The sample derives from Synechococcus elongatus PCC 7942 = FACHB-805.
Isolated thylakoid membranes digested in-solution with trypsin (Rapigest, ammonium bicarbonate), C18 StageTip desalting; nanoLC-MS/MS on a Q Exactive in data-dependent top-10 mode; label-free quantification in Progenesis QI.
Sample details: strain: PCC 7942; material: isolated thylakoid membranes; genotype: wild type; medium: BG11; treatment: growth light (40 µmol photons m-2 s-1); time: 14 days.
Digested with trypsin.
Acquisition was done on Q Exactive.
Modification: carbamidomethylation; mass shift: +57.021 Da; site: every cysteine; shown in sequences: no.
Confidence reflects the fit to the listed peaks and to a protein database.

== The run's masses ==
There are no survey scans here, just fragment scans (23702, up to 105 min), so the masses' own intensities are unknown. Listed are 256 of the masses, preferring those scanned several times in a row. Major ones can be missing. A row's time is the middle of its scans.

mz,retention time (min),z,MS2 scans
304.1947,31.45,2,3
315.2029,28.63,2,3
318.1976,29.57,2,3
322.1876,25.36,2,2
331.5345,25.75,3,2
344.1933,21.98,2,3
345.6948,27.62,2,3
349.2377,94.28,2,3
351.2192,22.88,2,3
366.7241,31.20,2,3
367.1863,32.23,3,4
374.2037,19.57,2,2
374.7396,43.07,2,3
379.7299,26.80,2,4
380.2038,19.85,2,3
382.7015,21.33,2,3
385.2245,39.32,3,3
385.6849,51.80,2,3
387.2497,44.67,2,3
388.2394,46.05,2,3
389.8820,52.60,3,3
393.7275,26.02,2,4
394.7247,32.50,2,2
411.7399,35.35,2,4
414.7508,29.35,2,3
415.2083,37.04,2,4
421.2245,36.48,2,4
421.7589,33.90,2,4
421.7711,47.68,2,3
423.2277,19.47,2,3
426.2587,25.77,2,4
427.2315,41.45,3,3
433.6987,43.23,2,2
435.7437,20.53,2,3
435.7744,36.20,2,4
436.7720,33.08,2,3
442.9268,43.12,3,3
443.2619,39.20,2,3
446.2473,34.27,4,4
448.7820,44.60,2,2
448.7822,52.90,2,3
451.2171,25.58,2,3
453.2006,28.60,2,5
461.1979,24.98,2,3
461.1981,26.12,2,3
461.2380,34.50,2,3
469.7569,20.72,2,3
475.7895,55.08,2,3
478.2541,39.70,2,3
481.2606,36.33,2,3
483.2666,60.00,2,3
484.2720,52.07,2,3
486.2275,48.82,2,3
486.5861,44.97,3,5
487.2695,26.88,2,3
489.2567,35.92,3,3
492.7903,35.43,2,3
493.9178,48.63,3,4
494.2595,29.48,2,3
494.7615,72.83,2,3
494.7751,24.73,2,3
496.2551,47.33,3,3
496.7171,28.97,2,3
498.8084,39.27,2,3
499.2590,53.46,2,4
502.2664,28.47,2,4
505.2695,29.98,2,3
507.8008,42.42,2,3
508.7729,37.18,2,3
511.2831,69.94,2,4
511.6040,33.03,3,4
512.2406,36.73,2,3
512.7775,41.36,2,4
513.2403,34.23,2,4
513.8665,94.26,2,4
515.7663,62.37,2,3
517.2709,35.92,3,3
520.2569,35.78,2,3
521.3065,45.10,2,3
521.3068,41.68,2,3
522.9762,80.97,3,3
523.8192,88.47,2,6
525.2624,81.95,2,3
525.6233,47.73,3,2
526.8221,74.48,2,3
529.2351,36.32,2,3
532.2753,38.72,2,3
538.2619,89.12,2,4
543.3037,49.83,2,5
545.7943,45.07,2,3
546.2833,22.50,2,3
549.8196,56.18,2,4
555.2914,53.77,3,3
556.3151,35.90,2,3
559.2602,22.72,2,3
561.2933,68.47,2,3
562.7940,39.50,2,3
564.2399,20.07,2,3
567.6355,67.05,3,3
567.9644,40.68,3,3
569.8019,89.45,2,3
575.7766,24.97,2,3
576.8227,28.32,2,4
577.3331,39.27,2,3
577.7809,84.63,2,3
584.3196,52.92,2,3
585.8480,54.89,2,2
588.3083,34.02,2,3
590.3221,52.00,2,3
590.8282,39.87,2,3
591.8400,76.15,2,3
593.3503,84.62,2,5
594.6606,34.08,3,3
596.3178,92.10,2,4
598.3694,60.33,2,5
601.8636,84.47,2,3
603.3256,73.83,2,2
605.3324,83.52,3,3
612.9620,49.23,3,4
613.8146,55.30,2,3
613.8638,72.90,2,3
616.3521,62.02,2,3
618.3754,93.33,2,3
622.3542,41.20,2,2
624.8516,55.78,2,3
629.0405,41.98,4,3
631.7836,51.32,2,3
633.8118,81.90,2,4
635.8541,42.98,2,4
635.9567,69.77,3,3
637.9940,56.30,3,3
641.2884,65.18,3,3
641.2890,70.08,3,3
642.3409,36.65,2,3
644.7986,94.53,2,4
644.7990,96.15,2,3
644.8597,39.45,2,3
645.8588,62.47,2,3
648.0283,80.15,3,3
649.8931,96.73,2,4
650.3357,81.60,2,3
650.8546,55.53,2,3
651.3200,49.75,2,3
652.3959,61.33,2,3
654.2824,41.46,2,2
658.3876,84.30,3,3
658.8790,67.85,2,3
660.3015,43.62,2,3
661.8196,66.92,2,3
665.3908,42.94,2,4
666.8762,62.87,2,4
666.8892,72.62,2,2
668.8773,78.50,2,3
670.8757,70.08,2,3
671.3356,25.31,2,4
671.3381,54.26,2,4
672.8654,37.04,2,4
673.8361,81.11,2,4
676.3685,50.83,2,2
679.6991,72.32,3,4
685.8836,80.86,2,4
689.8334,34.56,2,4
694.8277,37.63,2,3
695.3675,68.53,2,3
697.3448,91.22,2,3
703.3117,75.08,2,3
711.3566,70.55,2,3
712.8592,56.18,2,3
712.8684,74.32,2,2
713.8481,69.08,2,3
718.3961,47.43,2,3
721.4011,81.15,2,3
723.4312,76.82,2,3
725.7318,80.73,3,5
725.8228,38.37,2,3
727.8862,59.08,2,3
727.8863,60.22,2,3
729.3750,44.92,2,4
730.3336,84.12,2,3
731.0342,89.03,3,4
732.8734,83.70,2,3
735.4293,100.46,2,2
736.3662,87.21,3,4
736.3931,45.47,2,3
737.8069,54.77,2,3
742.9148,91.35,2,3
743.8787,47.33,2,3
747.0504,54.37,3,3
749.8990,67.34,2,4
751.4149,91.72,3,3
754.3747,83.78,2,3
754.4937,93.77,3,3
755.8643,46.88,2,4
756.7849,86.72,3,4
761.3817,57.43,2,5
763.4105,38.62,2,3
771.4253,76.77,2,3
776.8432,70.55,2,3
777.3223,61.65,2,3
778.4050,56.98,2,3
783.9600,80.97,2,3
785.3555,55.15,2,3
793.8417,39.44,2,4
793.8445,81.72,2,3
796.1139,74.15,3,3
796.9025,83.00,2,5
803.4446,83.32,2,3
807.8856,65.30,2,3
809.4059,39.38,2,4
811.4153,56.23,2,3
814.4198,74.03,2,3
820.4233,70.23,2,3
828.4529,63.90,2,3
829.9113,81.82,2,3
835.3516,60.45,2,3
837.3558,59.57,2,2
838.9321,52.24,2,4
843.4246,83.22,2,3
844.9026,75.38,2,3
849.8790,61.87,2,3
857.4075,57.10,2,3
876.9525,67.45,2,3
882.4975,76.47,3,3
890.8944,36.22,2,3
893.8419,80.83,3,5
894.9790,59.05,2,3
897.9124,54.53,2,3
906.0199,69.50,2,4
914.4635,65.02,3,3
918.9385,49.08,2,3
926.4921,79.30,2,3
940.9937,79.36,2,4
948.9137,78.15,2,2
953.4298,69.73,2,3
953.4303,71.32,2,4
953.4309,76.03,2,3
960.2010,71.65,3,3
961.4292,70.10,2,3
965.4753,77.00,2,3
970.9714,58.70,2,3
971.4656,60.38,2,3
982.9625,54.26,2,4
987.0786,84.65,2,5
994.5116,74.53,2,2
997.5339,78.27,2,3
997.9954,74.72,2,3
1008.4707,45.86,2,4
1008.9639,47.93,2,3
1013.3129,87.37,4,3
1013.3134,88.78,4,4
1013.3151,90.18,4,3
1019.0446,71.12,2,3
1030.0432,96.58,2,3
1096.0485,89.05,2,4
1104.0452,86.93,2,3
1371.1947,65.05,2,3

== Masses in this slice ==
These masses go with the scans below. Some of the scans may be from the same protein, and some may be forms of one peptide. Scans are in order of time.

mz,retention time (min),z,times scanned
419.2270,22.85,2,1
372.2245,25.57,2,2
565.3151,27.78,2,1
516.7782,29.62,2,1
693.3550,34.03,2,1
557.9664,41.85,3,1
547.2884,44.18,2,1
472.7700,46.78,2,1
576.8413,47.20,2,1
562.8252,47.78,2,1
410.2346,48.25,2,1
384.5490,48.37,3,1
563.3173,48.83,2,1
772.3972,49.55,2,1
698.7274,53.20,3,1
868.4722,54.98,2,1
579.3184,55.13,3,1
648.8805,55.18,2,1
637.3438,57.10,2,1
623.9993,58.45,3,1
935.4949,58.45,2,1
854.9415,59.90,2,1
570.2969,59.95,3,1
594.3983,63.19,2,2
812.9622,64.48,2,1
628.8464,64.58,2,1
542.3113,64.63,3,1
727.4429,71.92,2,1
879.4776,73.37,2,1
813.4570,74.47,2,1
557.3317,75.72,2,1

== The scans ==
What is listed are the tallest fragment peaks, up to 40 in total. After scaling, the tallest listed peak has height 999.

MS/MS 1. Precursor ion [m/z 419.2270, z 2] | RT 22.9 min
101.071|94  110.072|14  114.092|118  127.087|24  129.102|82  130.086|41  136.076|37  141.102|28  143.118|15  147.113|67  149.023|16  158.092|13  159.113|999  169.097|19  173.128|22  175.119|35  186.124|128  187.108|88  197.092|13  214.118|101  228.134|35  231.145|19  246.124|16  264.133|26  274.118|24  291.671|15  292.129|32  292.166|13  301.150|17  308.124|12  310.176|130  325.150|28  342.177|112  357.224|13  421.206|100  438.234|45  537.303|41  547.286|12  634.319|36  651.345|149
Proposed sequence: SVNVQYK (0.99)
Ions assigned: 147.113 y1 | 310.176 y2 | 438.234 y3 | 537.303 y4 | 651.345 y5 | 187.108 b2 | 301.150 b3 | 129.102 y1-H2O | 130.086 y1-NH3 | 292.166 y2-H2O | 421.206 y3-NH3 | 634.319 y5-NH3 | 169.097 b2-H2O | 159.113 a2 | 186.124 VN-CO internal | 214.118 VN internal | 228.134 VQ internal | 264.133 QY-CO internal | 292.129 QY internal | 342.177 NVQ internal | 101.071 Q immonium | 136.076 Y immonium

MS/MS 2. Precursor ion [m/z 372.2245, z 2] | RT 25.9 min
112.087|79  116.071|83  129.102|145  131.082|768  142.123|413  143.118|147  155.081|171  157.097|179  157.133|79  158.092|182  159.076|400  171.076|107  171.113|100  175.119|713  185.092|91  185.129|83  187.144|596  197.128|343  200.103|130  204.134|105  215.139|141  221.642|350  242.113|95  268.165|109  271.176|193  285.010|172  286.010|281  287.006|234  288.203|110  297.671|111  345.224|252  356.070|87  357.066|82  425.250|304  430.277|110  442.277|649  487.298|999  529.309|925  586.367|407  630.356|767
Proposed sequence: TLSPGLR (0.85)
Ions assigned: 175.119 y1 | 288.203 y2 | 345.224 y3 | 442.277 y4 | 221.642 y4 2+ | 529.309 y5 | 215.139 b2 | 158.092 y1-NH3 | 271.176 y2-NH3 | 425.250 y4-NH3 | 197.128 b2-H2O | 187.144 a2 | 143.118 GL-CO internal | 155.081 PG internal | 157.097 SP-CO internal | 171.113 GL internal | 185.092 SP internal | 242.113 SPG internal | 268.165 PGL internal | 112.087 R-NH3 immonium

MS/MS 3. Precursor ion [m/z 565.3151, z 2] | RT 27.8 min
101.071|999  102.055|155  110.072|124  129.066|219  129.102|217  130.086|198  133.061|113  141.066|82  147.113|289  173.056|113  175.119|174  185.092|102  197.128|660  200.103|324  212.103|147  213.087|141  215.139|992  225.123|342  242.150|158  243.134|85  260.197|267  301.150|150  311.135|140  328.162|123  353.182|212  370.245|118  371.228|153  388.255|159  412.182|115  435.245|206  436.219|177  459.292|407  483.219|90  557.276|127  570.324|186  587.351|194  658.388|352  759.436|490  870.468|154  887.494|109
Proposed sequence: ELQTAQAQLK (0.99)
Ions assigned: 147.113 y1 | 260.197 y2 | 388.255 y3 | 459.292 y4 | 587.351 y5 | 658.388 y6 | 759.436 y7 | 887.494 y8 | 243.134 b2 | 129.102 y1-H2O | 130.086 y1-NH3 | 370.245 y3-H2O | 371.228 y3-NH3 | 570.324 y5-NH3 | 870.468 y8-NH3 | 435.245 y8-H2O 2+ | 225.123 b2-H2O | 353.182 b3-H2O | 102.055 a1 | 215.139 a2 | 200.103 AQ internal | 242.150 LQ internal | 301.150 QTA internal | 328.162 QAQ internal | 101.071 Q immonium

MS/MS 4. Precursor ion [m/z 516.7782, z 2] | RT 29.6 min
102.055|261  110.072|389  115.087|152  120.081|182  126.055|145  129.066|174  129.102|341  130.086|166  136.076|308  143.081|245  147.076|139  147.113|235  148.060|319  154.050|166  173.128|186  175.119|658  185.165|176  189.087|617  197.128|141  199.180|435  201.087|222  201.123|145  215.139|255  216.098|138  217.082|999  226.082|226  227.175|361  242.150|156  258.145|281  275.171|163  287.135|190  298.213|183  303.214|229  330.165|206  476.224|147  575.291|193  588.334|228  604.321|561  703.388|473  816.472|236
Proposed sequence: SEIVWDRK (0.99)
Ions assigned: 147.113 y1 | 303.214 y2 | 604.321 y4 | 703.388 y5 | 816.472 y6 | 217.082 b2 | 330.165 b3 | 129.102 y1-H2O | 130.086 y1-NH3 | 189.087 a2 | 102.055 E immonium

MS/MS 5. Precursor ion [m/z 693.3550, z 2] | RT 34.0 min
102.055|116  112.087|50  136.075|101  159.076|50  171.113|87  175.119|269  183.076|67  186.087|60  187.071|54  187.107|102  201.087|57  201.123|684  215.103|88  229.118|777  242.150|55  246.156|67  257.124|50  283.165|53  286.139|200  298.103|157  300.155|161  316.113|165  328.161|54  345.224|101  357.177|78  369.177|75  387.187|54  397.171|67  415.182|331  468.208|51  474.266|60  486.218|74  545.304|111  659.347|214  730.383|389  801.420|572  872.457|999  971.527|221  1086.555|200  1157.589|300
Proposed sequence: VEADVAAANAEVAR (0.99)
Ions assigned: 175.119 y1 | 246.156 y2 | 345.224 y3 | 474.266 y4 | 545.304 y5 | 659.347 y6 | 730.383 y7 | 801.420 y8 | 872.457 y9 | 971.527 y10 | 1086.555 y11 | 1157.589 y12 | 229.118 b2 | 300.155 b3 | 415.182 b4 | 397.171 b4-H2O | 201.123 a2 | 387.187 a4 | 159.076 AD-CO internal | 171.113 VA internal | 183.076 EA-H2O internal | 186.087 AN internal | 187.071 AD internal | 187.107 DV-CO internal | 201.087 EA internal | 215.103 DV internal | 242.150 VAA internal | 257.124 AAN internal | 286.139 ADV internal | 298.103 EAD-H2O internal | 316.113 EAD internal | 328.161 AAAN internal | 357.177 ADVA internal | 102.055 E immonium | 112.087 R-NH3 immonium

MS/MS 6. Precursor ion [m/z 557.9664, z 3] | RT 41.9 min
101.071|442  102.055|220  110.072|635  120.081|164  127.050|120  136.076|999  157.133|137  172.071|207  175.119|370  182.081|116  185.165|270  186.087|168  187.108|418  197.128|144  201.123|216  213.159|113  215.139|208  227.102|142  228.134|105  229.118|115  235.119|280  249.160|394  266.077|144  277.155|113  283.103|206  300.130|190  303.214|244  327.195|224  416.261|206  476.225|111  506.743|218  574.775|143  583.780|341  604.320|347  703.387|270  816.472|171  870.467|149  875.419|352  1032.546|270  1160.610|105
Against scan 4, the neutral mass is about 639.34 Da heavier. Recurring here: scan 4's y2, y4, y5 and y6.
Proposed sequence: NGQIVQSEIVWDRK (0.99)
Ions assigned: 303.214 y2 | 604.320 y4 | 703.387 y5 | 816.472 y6 | 1032.546 y8 | 1160.610 y9 | 172.071 b2 | 300.130 b3 | 283.103 b3-NH3 | 101.071 Q immonium | 102.055 E immonium

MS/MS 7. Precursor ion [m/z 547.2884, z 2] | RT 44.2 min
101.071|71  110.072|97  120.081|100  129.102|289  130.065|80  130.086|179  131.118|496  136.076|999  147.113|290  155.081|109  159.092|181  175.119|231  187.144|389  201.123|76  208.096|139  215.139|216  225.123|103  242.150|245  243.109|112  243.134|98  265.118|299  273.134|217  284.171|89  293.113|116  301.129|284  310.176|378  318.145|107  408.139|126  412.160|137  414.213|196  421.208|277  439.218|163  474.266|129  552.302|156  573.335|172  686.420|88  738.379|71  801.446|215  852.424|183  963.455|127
Proposed sequence: none found

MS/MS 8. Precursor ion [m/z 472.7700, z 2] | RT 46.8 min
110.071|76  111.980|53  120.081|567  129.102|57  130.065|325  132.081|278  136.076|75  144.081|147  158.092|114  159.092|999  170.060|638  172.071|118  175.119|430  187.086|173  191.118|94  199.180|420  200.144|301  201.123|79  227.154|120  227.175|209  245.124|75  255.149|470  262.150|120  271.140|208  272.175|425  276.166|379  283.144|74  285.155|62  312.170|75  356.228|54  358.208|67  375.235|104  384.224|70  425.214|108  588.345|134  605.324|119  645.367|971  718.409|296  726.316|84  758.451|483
Proposed sequence: WLGNVISR (0.99)
Ions assigned: 175.119 y1 | 262.150 y2 | 375.235 y3 | 588.345 y5 | 645.367 y6 | 758.451 y7 | 158.092 y1-NH3 | 245.124 y2-NH3 | 358.208 y3-NH3 | 272.175 a2 | 172.071 GN internal | 201.123 IS internal | 271.140 GNV internal | 285.155 LGN internal | 384.224 LGNV internal | 159.092 W immonium

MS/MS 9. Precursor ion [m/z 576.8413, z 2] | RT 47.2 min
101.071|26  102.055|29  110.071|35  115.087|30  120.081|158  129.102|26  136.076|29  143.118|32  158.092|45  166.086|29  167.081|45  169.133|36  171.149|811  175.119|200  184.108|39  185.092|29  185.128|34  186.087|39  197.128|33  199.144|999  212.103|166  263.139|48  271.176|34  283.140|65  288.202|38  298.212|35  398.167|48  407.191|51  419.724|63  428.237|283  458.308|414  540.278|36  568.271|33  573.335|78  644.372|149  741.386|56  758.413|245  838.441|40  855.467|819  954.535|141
Proposed sequence: VVVPNADGLIR (0.99)
Ions assigned: 175.119 y1 | 288.202 y2 | 458.308 y4 | 573.335 y5 | 644.372 y6 | 758.413 y7 | 855.467 y8 | 428.237 y8 2+ | 954.535 y9 | 199.144 b2 | 298.212 b3 | 158.092 y1-NH3 | 271.176 y2-NH3 | 741.386 y7-NH3 | 838.441 y8-NH3 | 419.724 y8-NH3 2+ | 171.149 a2 | 169.133 VP-CO internal | 184.108 PN-CO internal | 186.087 NA internal | 197.128 VP internal | 212.103 PN internal | 283.140 PNA internal | 398.167 PNAD internal | 568.271 PNADGL internal

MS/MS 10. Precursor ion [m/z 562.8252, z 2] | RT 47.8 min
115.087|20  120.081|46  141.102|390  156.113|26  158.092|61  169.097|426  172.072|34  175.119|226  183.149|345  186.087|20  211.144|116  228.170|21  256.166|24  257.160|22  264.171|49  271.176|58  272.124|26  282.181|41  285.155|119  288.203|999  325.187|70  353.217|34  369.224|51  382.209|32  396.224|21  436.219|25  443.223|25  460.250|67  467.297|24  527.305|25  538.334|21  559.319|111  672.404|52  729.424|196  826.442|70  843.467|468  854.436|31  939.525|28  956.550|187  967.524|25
Proposed sequence: APINGLVGDIR (0.99)
Ions assigned: 175.119 y1 | 288.203 y2 | 460.250 y4 | 559.319 y5 | 672.404 y6 | 729.424 y7 | 843.467 y8 | 956.550 y9 | 527.305 y10 2+ | 169.097 b2 | 282.181 b3 | 396.224 b4 | 158.092 y1-NH3 | 271.176 y2-NH3 | 443.223 y4-NH3 | 826.442 y8-NH3 | 939.525 y9-NH3 | 264.171 b3-H2O | 436.219 b5-NH3 | 141.102 a2 | 172.072 NG internal | 183.149 PI-CO internal | 211.144 PI internal | 272.124 VGD internal | 285.155 ING internal | 325.187 PIN internal | 382.209 PING internal

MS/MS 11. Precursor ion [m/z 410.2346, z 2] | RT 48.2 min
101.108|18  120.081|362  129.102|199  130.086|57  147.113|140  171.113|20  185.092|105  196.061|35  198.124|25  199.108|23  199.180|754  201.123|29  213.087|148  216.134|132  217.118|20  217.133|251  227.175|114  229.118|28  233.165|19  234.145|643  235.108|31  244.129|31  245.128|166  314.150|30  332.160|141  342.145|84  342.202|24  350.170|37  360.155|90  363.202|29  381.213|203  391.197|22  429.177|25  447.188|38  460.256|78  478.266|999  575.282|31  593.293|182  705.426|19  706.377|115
Proposed sequence: LLDPFSK (0.99)
Ions assigned: 147.113 y1 | 234.145 y2 | 381.213 y3 | 478.266 y4 | 593.293 y5 | 706.377 y6 | 227.175 b2 | 342.202 b3 | 129.102 y1-H2O | 130.086 y1-NH3 | 216.134 y2-H2O | 217.118 y2-NH3 | 363.202 y3-H2O | 460.256 y4-H2O | 575.282 y5-H2O | 199.180 a2 | 185.092 DP-CO internal | 201.123 LD-CO internal | 213.087 DP internal | 217.133 PF-CO internal | 229.118 LD internal | 235.108 FS internal | 245.128 PF internal | 314.150 PFS-H2O internal | 332.160 PFS internal | 360.155 DPF internal | 447.188 DPFS internal | 101.108 K immonium | 120.081 F immonium

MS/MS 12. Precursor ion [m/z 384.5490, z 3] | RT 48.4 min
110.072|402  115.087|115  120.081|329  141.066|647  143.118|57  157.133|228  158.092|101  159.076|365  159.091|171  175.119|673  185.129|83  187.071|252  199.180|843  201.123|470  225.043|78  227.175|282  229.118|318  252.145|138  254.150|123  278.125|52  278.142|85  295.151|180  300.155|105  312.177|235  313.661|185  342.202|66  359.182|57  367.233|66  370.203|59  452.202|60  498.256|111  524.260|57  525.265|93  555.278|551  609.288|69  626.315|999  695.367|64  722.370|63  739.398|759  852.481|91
Proposed sequence: ADLILAGWHR (0.99)
Ions assigned: 175.119 y1 | 312.177 y2 | 498.256 y3 | 555.278 y4 | 278.142 y4 2+ | 626.315 y5 | 313.661 y5 2+ | 739.398 y6 | 370.203 y6 2+ | 852.481 y7 | 187.071 b2 | 300.155 b3 | 158.092 y1-NH3 | 295.151 y2-NH3 | 609.288 y5-NH3 | 722.370 y6-NH3 | 159.076 a2 | 157.133 LA-CO internal | 185.129 LA internal | 199.180 LI-CO internal | 201.123 DL-CO internal | 227.175 LI internal | 229.118 DL internal | 342.202 DLI internal | 452.202 AGWH internal | 110.072 H immonium | 159.091 W immonium

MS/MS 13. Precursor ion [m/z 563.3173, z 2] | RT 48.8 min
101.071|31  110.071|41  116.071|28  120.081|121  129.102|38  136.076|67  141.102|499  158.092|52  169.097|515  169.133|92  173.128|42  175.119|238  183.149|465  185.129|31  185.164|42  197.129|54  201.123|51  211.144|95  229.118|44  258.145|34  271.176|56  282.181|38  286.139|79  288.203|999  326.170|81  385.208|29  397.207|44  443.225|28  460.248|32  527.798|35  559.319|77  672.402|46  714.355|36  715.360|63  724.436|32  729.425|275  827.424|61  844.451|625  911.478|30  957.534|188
Against scan 10, the neutral mass is about 0.98 Da heavier. The peaks in common include that scan's b2, b3, y1, y2, y4, y5, y6 and y7. Shifted by that mass, divided by the ion's charge: scan 10's b4 to 397.207, y8 to 844.451, y9 to 957.534, y10 2+ to 527.798.
Proposed sequence: APIN(deam)GLVGDIR (0.99)
Ions assigned: 175.119 y1 | 288.203 y2 | 460.248 y4 | 559.319 y5 | 672.402 y6 | 729.425 y7 | 844.451 y8 | 957.534 y9 | 527.798 y10 2+ | 169.097 b2 | 282.181 b3 | 397.207 b4 | 158.092 y1-NH3 | 271.176 y2-NH3 | 443.225 y4-NH3 | 827.424 y8-NH3 | 141.102 a2 | 183.149 PI-CO internal | 201.123 IN(deam)-CO internal | 211.144 PI internal | 229.118 IN(deam) internal | 286.139 IN(deam)G internal | 326.170 PIN(deam) internal | 385.208 N(deam)GLV internal

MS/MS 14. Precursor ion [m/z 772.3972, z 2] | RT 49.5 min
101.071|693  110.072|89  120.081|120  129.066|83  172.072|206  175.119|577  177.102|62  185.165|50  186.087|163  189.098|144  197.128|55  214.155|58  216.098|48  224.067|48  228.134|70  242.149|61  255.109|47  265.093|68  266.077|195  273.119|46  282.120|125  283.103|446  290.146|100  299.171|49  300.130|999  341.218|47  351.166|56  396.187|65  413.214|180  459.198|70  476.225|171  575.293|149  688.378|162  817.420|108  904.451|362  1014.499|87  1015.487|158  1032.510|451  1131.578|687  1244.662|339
Compared with scan 6, the neutral mass is about 128.10 Da lighter. The peaks in common include scan 6's b2 and b3. Shifted by that mass: scan 6's y2 to 175.119 (y1 here), y4 to 476.225 (y3 here), y5 to 575.293 (y4 here), y6 to 688.378 (y5 here), y8 to 904.451 (y7 here).
Proposed sequence: NGQIVQSEIVWDR (0.99)
Ions assigned: 175.119 y1 | 290.146 y2 | 476.225 y3 | 575.293 y4 | 688.378 y5 | 817.420 y6 | 904.451 y7 | 1032.510 y8 | 1131.578 y9 | 1244.662 y10 | 172.072 b2 | 300.130 b3 | 413.214 b4 | 273.119 y2-NH3 | 459.198 y3-NH3 | 1014.499 y8-H2O | 1015.487 y8-NH3 | 282.120 b3-H2O | 283.103 b3-NH3 | 396.187 b4-NH3 | 186.087 GQ internal | 214.155 QI-CO internal | 216.098 QS internal | 228.134 VQ internal | 242.149 QI internal | 299.171 GQI internal | 341.218 QIV internal | 101.071 Q immonium

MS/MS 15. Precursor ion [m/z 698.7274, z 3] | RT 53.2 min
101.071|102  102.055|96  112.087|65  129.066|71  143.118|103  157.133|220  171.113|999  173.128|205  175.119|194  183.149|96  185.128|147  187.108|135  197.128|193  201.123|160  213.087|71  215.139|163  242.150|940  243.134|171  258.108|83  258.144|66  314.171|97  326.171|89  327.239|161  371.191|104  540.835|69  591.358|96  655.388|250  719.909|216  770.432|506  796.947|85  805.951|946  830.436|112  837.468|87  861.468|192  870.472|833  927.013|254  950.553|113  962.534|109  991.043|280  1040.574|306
Proposed sequence: LGALEATEQTILRPQIQGR (0.99)
Ions assigned: 175.119 y1 | 540.835 y9 2+ | 591.358 y10 2+ | 655.388 y11 2+ | 719.909 y12 2+ | 770.432 y13 2+ | 805.951 y14 2+ | 870.472 y15 2+ | 927.013 y16 2+ | 962.534 y17 2+ | 991.043 y18 2+ | 171.113 b2 | 242.150 b3 | 837.468 y7-NH3 | 950.553 y8-NH3 | 796.947 y14-H2O 2+ | 861.468 y15-H2O 2+ | 143.118 a2 | 129.066 GA internal | 157.133 AL-CO internal | 185.128 AL internal | 197.128 TI-H2O internal | 215.139 TI internal | 243.134 LE internal | 258.108 EQ internal | 314.171 ALE internal | 371.191 GALE internal | 101.071 Q immonium | 102.055 E immonium | 112.087 R-NH3 immonium

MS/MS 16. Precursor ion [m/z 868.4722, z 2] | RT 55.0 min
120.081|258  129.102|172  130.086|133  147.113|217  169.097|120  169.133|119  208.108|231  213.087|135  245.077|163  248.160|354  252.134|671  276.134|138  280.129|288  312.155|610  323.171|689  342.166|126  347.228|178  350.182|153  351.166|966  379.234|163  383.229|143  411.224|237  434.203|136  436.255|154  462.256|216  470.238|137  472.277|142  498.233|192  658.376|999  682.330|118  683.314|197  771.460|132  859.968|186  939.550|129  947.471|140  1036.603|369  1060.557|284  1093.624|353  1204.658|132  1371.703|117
Proposed sequence: QPAAFQGPPALPVDVTK (0.99)
Ions assigned: 147.113 y1 | 248.160 y2 | 347.228 y3 | 462.256 y4 | 658.376 y6 | 771.460 y7 | 939.550 y9 | 1036.603 y10 | 1093.624 y11 | 129.102 y1-H2O | 130.086 y1-NH3 | 1204.658 y12-NH3 | 208.108 b2-H2O | 280.129 b3-NH3 | 350.182 b4-H2O | 351.166 b4-NH3 | 498.233 b5-NH3 | 682.330 b7-H2O | 683.314 b7-NH3 | 947.471 b10-H2O | 1060.557 b11-H2O | 1371.703 b14-H2O | 169.097 PA internal | 252.134 GPP internal | 276.134 FQ internal | 312.155 PVD internal | 323.171 GPPA internal | 379.234 PPAL internal | 411.224 PVDV internal | 120.081 F immonium

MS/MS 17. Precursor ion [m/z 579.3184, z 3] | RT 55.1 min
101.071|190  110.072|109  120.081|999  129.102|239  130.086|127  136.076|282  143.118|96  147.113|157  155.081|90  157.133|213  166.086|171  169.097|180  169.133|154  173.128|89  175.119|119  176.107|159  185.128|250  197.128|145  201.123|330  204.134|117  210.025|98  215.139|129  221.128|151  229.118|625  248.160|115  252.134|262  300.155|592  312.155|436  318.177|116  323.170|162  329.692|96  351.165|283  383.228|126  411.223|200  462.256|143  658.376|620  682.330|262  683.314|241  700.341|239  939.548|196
Same neutral mass as scan 16, at another charge and at about the same time. Recurring here: scan 16's y1, y2, y4, y6 and y9.
Proposed sequence: QPAAFQGPPALPVDVTK (0.90)
Ions assigned: 147.113 y1 | 248.160 y2 | 462.256 y4 | 658.376 y6 | 329.692 y6 2+ | 939.548 y9 | 700.341 b7 | 129.102 y1-H2O | 130.086 y1-NH3 | 351.165 b4-NH3 | 682.330 b7-H2O | 683.314 b7-NH3 | 101.071 a1 | 252.134 GPP internal | 312.155 PVD internal | 323.170 GPPA internal | 411.223 PVDV internal | 120.081 F immonium

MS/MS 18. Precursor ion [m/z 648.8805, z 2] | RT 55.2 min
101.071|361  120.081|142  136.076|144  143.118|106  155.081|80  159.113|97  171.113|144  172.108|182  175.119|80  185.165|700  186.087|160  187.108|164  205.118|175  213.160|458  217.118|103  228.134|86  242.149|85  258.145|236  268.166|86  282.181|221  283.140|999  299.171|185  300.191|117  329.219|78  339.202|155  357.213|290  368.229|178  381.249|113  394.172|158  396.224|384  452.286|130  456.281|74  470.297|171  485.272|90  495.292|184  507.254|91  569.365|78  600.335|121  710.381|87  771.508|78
Proposed sequence: IVSVAVQPGQIVS (0.99)
Ions assigned: 205.118 y2 | 600.335 y6 | 213.160 b2 | 300.191 b3 | 470.297 b5 | 569.365 b6 | 187.108 y2-H2O | 485.272 y5-H2O | 710.381 y7-H2O | 282.181 b3-H2O | 381.249 b4-H2O | 452.286 b5-H2O | 185.165 a2 | 258.145 SVA internal | 283.140 QPG internal | 299.171 AVQ internal | 357.213 VSVA internal | 396.224 AVQP internal | 495.292 PGQIV internal | 101.071 Q immonium

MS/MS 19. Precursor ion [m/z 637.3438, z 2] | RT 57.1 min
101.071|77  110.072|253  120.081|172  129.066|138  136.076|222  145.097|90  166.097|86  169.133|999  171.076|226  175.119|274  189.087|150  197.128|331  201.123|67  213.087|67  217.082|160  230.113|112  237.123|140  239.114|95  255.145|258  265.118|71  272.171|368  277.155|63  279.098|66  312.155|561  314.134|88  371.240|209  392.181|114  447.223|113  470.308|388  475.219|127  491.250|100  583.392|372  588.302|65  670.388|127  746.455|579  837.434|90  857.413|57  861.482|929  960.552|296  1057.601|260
Proposed sequence: TDPVDYLVVPR (0.99)
Ions assigned: 175.119 y1 | 272.171 y2 | 371.240 y3 | 470.308 y4 | 583.392 y5 | 746.455 y6 | 861.482 y7 | 960.552 y8 | 1057.601 y9 | 217.082 b2 | 314.134 b3 | 255.145 y2-NH3 | 189.087 a2 | 169.133 PV-CO internal | 197.128 PV internal | 213.087 DP internal | 277.155 YL internal | 279.098 DY internal | 312.155 DPV internal | 392.181 DYL internal | 475.219 PVDY internal | 491.250 VDYL internal | 588.302 PVDYL internal | 136.076 Y immonium

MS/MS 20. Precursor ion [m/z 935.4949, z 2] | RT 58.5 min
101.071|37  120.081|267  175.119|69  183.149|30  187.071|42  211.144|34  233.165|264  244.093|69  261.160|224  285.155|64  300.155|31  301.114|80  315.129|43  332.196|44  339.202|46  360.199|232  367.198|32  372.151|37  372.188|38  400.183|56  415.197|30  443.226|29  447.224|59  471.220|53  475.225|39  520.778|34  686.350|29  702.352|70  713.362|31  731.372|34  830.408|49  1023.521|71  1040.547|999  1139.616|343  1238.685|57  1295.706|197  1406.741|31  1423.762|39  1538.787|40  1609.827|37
Proposed sequence: FLADQGVVPLQNLDNAR (0.99)
Ions assigned: 175.119 y1 | 360.199 y3 | 475.225 y4 | 702.352 y6 | 830.408 y7 | 1040.547 y9 | 520.778 y9 2+ | 1139.616 y10 | 1238.685 y11 | 1295.706 y12 | 1423.762 y13 | 1538.787 y14 | 1609.827 y15 | 261.160 b2 | 332.196 b3 | 447.224 b4 | 731.372 b7 | 1023.521 y9-NH3 | 1406.741 y13-NH3 | 713.362 b7-H2O | 233.165 a2 | 183.149 PL-CO internal | 187.071 AD internal | 211.144 PL internal | 244.093 DQ internal | 285.155 QGV internal | 300.155 LAD internal | 301.114 DQG internal | 315.129 ADQ internal | 339.202 PLQ internal | 372.151 ADQG internal | 400.183 DQGV internal | 471.220 QNLD internal | 101.071 Q immonium | 120.081 F immonium

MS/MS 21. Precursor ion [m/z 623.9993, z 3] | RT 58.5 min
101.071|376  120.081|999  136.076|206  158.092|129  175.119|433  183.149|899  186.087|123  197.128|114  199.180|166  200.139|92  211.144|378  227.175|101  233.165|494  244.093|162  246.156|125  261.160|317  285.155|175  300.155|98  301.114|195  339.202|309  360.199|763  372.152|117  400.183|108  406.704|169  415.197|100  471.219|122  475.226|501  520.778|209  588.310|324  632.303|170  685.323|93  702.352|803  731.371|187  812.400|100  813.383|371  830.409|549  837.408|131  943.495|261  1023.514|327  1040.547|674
The same neutral mass as scan 20, at another charge and at about the same time. The peaks in common include that scan's b7, y1, y3, y4, y6, y7, y9 and y9 2+.
Proposed sequence: FLADQGVVPLQNLDNAR (0.99)
Ions assigned: 175.119 y1 | 246.156 y2 | 360.199 y3 | 475.226 y4 | 588.310 y5 | 702.352 y6 | 830.409 y7 | 943.495 y8 | 1040.547 y9 | 520.778 y9 2+ | 261.160 b2 | 632.303 b6 | 731.371 b7 | 158.092 y1-NH3 | 685.323 y6-NH3 | 812.400 y7-H2O | 813.383 y7-NH3 | 406.704 y7-H2O 2+ | 1023.514 y9-NH3 | 233.165 a2 | 183.149 PL-CO internal | 186.087 QG internal | 197.128 VP internal | 211.144 PL internal | 244.093 DQ internal | 285.155 QGV internal | 300.155 LAD internal | 301.114 DQG internal | 339.202 PLQ internal | 372.152 ADQG internal | 400.183 DQGV internal | 471.219 QNLD internal | 101.071 Q immonium | 120.081 F immonium

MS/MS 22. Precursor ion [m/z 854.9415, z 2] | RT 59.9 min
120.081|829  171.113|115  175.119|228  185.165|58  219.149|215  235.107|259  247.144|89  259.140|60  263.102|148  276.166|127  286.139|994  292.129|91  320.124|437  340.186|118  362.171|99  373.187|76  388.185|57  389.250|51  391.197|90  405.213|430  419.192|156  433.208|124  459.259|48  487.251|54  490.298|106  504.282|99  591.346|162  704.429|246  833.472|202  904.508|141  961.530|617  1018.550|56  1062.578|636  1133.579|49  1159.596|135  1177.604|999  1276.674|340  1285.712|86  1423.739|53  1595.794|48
Proposed sequence: IGDFVDTGAELTTITR (0.99)
Ions assigned: 175.119 y1 | 276.166 y2 | 389.250 y3 | 490.298 y4 | 591.346 y5 | 704.429 y6 | 833.472 y7 | 904.508 y8 | 961.530 y9 | 1062.578 y10 | 1177.604 y11 | 1276.674 y12 | 1423.739 y13 | 1595.794 y15 | 171.113 b2 | 286.139 b3 | 433.208 b4 | 259.140 y2-NH3 | 1159.596 y11-H2O | 405.213 a4 | 219.149 FV-CO internal | 235.107 DF-CO internal | 247.144 FV internal | 263.102 DF internal | 320.124 GDF internal | 362.171 DFV internal | 419.192 GDFV internal | 120.081 F immonium

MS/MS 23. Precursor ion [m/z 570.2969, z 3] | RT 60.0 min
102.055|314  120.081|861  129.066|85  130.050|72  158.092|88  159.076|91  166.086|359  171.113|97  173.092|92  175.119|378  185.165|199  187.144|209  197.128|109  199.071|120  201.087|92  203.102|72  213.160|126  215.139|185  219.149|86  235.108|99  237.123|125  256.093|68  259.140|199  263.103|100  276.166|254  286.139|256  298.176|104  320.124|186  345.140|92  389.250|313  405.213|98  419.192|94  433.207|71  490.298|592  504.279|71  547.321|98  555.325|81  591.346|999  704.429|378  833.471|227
Same neutral mass as scan 22, at another charge and at about the same time. The peaks in common include that scan's b4, y1, y2, y3, y4, y5, y6 and y7.
Proposed sequence: IGDFVDTGAELTTITR (0.99)
Ions assigned: 175.119 y1 | 276.166 y2 | 389.250 y3 | 490.298 y4 | 591.346 y5 | 704.429 y6 | 833.471 y7 | 171.113 b2 | 286.139 b3 | 433.207 b4 | 158.092 y1-NH3 | 259.140 y2-NH3 | 405.213 a4 | 129.066 GA internal | 159.076 TG internal | 173.092 AE-CO internal | 187.144 LT-CO internal | 197.128 LT-H2O internal | 201.087 AE internal | 203.102 TT internal | 215.139 LT internal | 235.108 DF-CO internal | 263.103 DF internal | 320.124 GDF internal | 345.140 DTGA internal | 419.192 GDFV internal | 102.055 E immonium | 120.081 F immonium

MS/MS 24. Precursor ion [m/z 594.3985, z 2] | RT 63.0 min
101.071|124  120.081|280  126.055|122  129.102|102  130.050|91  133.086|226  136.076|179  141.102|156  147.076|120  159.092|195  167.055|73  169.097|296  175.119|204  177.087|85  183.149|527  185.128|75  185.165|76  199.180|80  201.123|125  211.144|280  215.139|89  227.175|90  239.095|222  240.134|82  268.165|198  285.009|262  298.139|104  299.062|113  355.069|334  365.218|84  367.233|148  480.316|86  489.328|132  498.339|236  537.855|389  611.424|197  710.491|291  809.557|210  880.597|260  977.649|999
Proposed sequence: LPPAVVLPIIR (0.99)
Ions assigned: 175.119 y1 | 498.339 y4 | 611.424 y5 | 710.491 y6 | 809.557 y7 | 880.597 y8 | 977.649 y9 | 489.328 y9 2+ | 537.855 y10 2+ | 211.144 b2 | 183.149 a2 | 141.102 PA-CO internal | 169.097 PA internal | 199.180 II-CO internal | 227.175 II internal | 268.165 PAV internal | 365.218 PPAV internal | 367.233 PAVV internal | 480.316 PAVVL internal

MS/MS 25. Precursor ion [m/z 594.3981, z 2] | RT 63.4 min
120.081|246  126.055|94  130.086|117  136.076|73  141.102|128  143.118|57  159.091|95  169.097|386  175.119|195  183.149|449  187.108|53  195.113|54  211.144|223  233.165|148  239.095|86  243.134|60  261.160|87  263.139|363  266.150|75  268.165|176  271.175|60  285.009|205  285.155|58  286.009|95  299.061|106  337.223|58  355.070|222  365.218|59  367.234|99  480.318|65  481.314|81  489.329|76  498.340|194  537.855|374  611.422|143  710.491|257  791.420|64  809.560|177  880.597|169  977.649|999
Same precursor as scan 24 and at about the same time. Shared peaks include that scan's y4, y5, y6, y7, y8, y9, y9 2+ and y10 2+.
Proposed sequence: LPPAVVLPIIR (0.99)
Ions assigned: 175.119 y1 | 498.340 y4 | 611.422 y5 | 710.491 y6 | 809.560 y7 | 880.597 y8 | 977.649 y9 | 489.329 y9 2+ | 537.855 y10 2+ | 211.144 b2 | 271.175 y2-NH3 | 481.314 y4-NH3 | 183.149 a2 | 141.102 PA-CO internal | 169.097 PA internal | 195.113 PP internal | 266.150 PPA internal | 268.165 PAV internal | 365.218 PPAV internal | 367.234 PAVV internal | 480.318 PAVVL internal

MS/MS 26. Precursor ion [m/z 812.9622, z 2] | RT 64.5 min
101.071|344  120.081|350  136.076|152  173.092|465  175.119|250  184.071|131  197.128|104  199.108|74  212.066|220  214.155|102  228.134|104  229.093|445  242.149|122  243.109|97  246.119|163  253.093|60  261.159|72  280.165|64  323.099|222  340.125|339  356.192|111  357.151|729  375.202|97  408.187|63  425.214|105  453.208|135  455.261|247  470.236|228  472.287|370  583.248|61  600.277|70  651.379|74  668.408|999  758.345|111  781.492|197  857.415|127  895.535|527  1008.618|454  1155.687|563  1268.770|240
Proposed sequence: NNQLFINIPVPTVR (0.99)
Ions assigned: 175.119 y1 | 472.287 y4 | 668.408 y6 | 781.492 y7 | 895.535 y8 | 1008.618 y9 | 1155.687 y10 | 1268.770 y11 | 229.093 b2 | 357.151 b3 | 470.236 b4 | 455.261 y4-NH3 | 651.379 y6-NH3 | 212.066 b2-NH3 | 340.125 b3-NH3 | 453.208 b4-NH3 | 600.277 b5-NH3 | 197.128 PV internal | 199.108 PT internal | 214.155 QL-CO internal | 228.134 IN internal | 242.149 QL internal | 243.109 NQ internal | 261.159 LF internal | 356.192 NQL internal | 375.202 FIN internal | 101.071 Q immonium | 120.081 F immonium

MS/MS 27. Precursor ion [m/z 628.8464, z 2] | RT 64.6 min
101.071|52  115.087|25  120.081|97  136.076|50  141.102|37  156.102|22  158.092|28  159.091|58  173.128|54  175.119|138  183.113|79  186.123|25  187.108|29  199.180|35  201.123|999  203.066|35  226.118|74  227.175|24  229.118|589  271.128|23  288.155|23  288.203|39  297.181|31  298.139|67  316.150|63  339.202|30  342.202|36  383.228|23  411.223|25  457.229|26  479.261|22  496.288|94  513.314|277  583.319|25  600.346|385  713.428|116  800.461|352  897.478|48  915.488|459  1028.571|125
Proposed sequence: DLLDSLSPQLR (0.99)
Ions assigned: 175.119 y1 | 288.203 y2 | 513.314 y4 | 600.346 y5 | 713.428 y6 | 800.461 y7 | 915.488 y8 | 1028.571 y9 | 229.118 b2 | 342.202 b3 | 457.229 b4 | 158.092 y1-NH3 | 496.288 y4-NH3 | 583.319 y5-NH3 | 897.478 y8-H2O | 201.123 a2 | 199.180 LL-CO internal | 203.066 DS internal | 226.118 PQ internal | 227.175 LL internal | 288.155 SLS internal | 298.139 LDS-H2O internal | 316.150 LDS internal | 339.202 PQL internal | 101.071 Q immonium

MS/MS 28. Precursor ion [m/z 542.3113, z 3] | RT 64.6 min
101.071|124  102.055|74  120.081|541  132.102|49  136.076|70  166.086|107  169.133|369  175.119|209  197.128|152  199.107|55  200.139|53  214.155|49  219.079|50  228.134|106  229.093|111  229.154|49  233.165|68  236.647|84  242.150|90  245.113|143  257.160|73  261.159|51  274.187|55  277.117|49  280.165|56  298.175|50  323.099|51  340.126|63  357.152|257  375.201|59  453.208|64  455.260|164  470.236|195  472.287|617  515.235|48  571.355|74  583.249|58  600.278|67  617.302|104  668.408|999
Same neutral mass as scan 26, at another charge and at about the same time. The peaks in common include scan 26's b2, b3, b4, y1, y4 and y6.
Proposed sequence: NNQLFINIPVPTVR (0.99)
Ions assigned: 175.119 y1 | 274.187 y2 | 472.287 y4 | 236.647 y4 2+ | 571.355 y5 | 668.408 y6 | 229.093 b2 | 357.152 b3 | 470.236 b4 | 617.302 b5 | 257.160 y2-NH3 | 455.260 y4-NH3 | 228.134 y4-NH3 2+ | 340.126 b3-NH3 | 453.208 b4-NH3 | 600.278 b5-NH3 | 169.133 PV-CO internal | 197.128 PV internal | 199.107 PT internal | 214.155 QL-CO internal | 233.165 LF-CO internal | 242.150 QL internal | 261.159 LF internal | 280.165 VPT-H2O internal | 298.175 VPT internal | 375.201 FIN internal | 101.071 Q immonium | 120.081 F immonium

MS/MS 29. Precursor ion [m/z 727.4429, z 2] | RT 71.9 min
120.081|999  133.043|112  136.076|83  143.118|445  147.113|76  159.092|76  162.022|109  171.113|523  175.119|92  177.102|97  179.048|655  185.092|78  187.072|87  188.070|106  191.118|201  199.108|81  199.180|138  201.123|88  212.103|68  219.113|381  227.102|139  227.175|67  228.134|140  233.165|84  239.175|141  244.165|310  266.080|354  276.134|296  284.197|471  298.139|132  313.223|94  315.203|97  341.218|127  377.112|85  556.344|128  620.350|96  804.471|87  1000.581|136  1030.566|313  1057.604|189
Proposed sequence: GILLGPSFLGAIAPK (0.99)
Ions assigned: 147.113 y1 | 244.165 y2 | 315.203 y3 | 556.344 y6 | 1000.581 y10 | 1057.604 y11 | 171.113 b2 | 284.197 b3 | 143.118 a2 | 185.092 PS internal | 199.180 IL-CO internal | 227.175 IL internal | 120.081 F immonium

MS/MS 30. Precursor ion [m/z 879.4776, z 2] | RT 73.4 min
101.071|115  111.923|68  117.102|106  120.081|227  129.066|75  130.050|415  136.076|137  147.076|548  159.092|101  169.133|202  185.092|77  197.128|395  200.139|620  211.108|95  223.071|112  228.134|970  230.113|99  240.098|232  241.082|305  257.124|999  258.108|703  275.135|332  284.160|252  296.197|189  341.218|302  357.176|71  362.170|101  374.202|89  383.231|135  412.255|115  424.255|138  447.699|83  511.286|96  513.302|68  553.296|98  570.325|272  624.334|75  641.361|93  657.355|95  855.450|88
Proposed sequence: NILATGAVDFVSPVVQQ (0.99)
Ions assigned: 147.076 y1 | 275.135 y2 | 374.202 y3 | 657.355 y6 | 228.134 b2 | 341.218 b3 | 412.255 b4 | 513.302 b5 | 570.325 b6 | 641.361 b7 | 855.450 b9 | 129.066 y1-H2O | 130.050 y1-NH3 | 257.124 y2-H2O | 258.108 y2-NH3 | 357.176 y3-NH3 | 211.108 b2-NH3 | 553.296 b6-NH3 | 624.334 b7-NH3 | 200.139 a2 | 169.133 PV-CO internal | 185.092 SP internal | 197.128 PV internal | 230.113 ATG internal | 284.160 VSP internal | 296.197 PVV internal | 362.170 VDF internal | 383.231 VSPV internal | 424.255 PVVQ internal | 101.071 Q immonium | 120.081 F immonium

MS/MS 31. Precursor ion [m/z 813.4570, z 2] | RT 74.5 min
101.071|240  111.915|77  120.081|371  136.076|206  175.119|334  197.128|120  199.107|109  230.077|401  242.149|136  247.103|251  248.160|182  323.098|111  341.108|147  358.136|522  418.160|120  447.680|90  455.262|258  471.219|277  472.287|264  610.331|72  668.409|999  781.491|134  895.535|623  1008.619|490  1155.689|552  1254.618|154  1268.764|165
Against scan 28, the neutral mass is about 0.99 Da heavier. Shared peaks include that scan's y1, y4 and y6. Moved by the same mass: scan 28's b2 to 230.077, b3 to 358.136, b4 to 471.219.
Proposed sequence: N(deam)NQLFINIPVPTVR (0.50) or NN(deam)QLFINIPVPTVR (0.45)
Ions assigned for the leading candidate: 175.119 y1 | 472.287 y4 | 668.409 y6 | 781.491 y7 | 895.535 y8 | 1008.619 y9 | 1155.689 y10 | 1268.764 y11 | 230.077 b2 | 358.136 b3 | 471.219 b4 | 455.262 y4-NH3 | 341.108 b3-NH3 | 197.128 PV internal | 199.107 PT internal | 242.149 QL internal | 101.071 Q immonium | 120.081 F immonium

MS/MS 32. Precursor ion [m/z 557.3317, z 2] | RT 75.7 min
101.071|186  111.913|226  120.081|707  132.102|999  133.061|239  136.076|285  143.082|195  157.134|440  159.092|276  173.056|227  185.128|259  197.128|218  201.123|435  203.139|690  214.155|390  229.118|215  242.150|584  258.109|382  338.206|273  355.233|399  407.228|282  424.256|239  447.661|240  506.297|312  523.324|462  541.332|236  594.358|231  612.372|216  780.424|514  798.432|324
Proposed sequence: QLLSVAADLAL (0.99)
Ions assigned: 132.102 y1 | 203.139 y2 | 242.150 b2 | 355.233 b3 | 541.332 b5 | 612.372 b6 | 798.432 b8 | 185.128 y2-H2O | 338.206 b3-NH3 | 424.256 b4-H2O | 523.324 b5-H2O | 594.358 b6-H2O | 780.424 b8-H2O | 101.071 a1 | 214.155 a2 | 143.082 AA internal | 201.123 LS internal | 229.118 DL internal | 258.109 AAD internal

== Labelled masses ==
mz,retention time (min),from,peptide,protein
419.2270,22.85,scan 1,SVNVQYK,Secretion protein HlyD (Q31KM1)
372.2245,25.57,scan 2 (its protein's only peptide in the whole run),TLSPGLR,"Transcriptional regulator, GntR family (Q31MG4) (rests on one peptide)"
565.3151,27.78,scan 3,ELQTAQAQLK,Secretion protein HlyD (Q31KM1)
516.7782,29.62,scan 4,SEIVWDRK,Secretion protein HlyD (Q31KM1)
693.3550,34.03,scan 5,VEADVAAANAEVAR,Secretion protein HlyD (Q31KM1)
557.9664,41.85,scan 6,NGQIVQSEIVWDRK,Secretion protein HlyD (Q31KM1)
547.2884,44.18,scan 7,no label,-
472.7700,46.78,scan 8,WLGNVISR,NaH1
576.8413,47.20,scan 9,VVVPNADGLIR,Secretion protein HlyD (Q31KM1)
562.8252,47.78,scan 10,APINGLVGDIR,Secretion protein HlyD (Q31KM1)
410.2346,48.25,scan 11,LLDPFSK,Secretion protein HlyD (Q31KM1)
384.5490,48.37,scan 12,ADLILAGWHR,NaH1
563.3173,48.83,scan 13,APIN(deam)GLVGDIR,Secretion protein HlyD (Q31KM1)
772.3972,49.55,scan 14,NGQIVQSEIVWDR,Secretion protein HlyD (Q31KM1)
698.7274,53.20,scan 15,LGALEATEQTILRPQIQGR,Secretion protein HlyD (Q31KM1)
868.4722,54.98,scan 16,QPAAFQGPPALPVDVTK,Secretion protein HlyD (Q31KM1)
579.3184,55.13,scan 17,QPAAFQGPPALPVDVTK,Secretion protein HlyD (Q31KM1)
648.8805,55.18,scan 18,IVSVAVQPGQIVS,Secretion protein HlyD (Q31KM1)
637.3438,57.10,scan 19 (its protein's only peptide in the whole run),TDPVDYLVVPR,ABC transporter permease (Q31RA9) (rests on one peptide)
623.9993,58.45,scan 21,FLADQGVVPLQNLDNAR,Secretion protein HlyD (Q31KM1)
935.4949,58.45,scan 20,FLADQGVVPLQNLDNAR,Secretion protein HlyD (Q31KM1)
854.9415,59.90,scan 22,IGDFVDTGAELTTITR,Secretion protein HlyD (Q31KM1)
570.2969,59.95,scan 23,IGDFVDTGAELTTITR,Secretion protein HlyD (Q31KM1)
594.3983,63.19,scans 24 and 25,LPPAVVLPIIR,NaH1
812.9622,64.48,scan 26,NNQLFINIPVPTVR,Secretion protein HlyD (Q31KM1)
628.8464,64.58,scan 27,DLLDSLSPQLR,NaH1
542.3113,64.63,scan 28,NNQLFINIPVPTVR,Secretion protein HlyD (Q31KM1)
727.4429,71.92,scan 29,GILLGPSFLGAIAPK,NaH1
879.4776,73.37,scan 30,NILATGAVDFVSPVVQQ,Secretion protein HlyD (Q31KM1)
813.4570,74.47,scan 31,N(deam)NQLFINIPVPTVR (site uncertain),Secretion protein HlyD (Q31KM1)
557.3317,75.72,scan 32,QLLSVAADLAL,NaH1

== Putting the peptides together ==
- Scans 1, 3, 4, 5, 6, 9, 10, 11, 13, 14, 15, 16, 17, 18, 20, 21, 22, 23, 26, 28, 30 and 31: 16 peptides of Secretion protein HlyD (Synpcc7942_2368, Q31KM1). These scans cover residues 32-48, 61-92, 105-118, 135-151, 153-162, 172-178, 182-192, 195-224, 236-259 and 268-292 of its 376 residues.
- Scans 8, 12, 24, 25, 27, 29 and 32: 6 peptides of Na+/H+ antiporter (NaH1, Q6VYY4). These scans cover residues 42-56, 225-232, 442-452, 501-511, 529-538 and 624-634 of its 715 residues.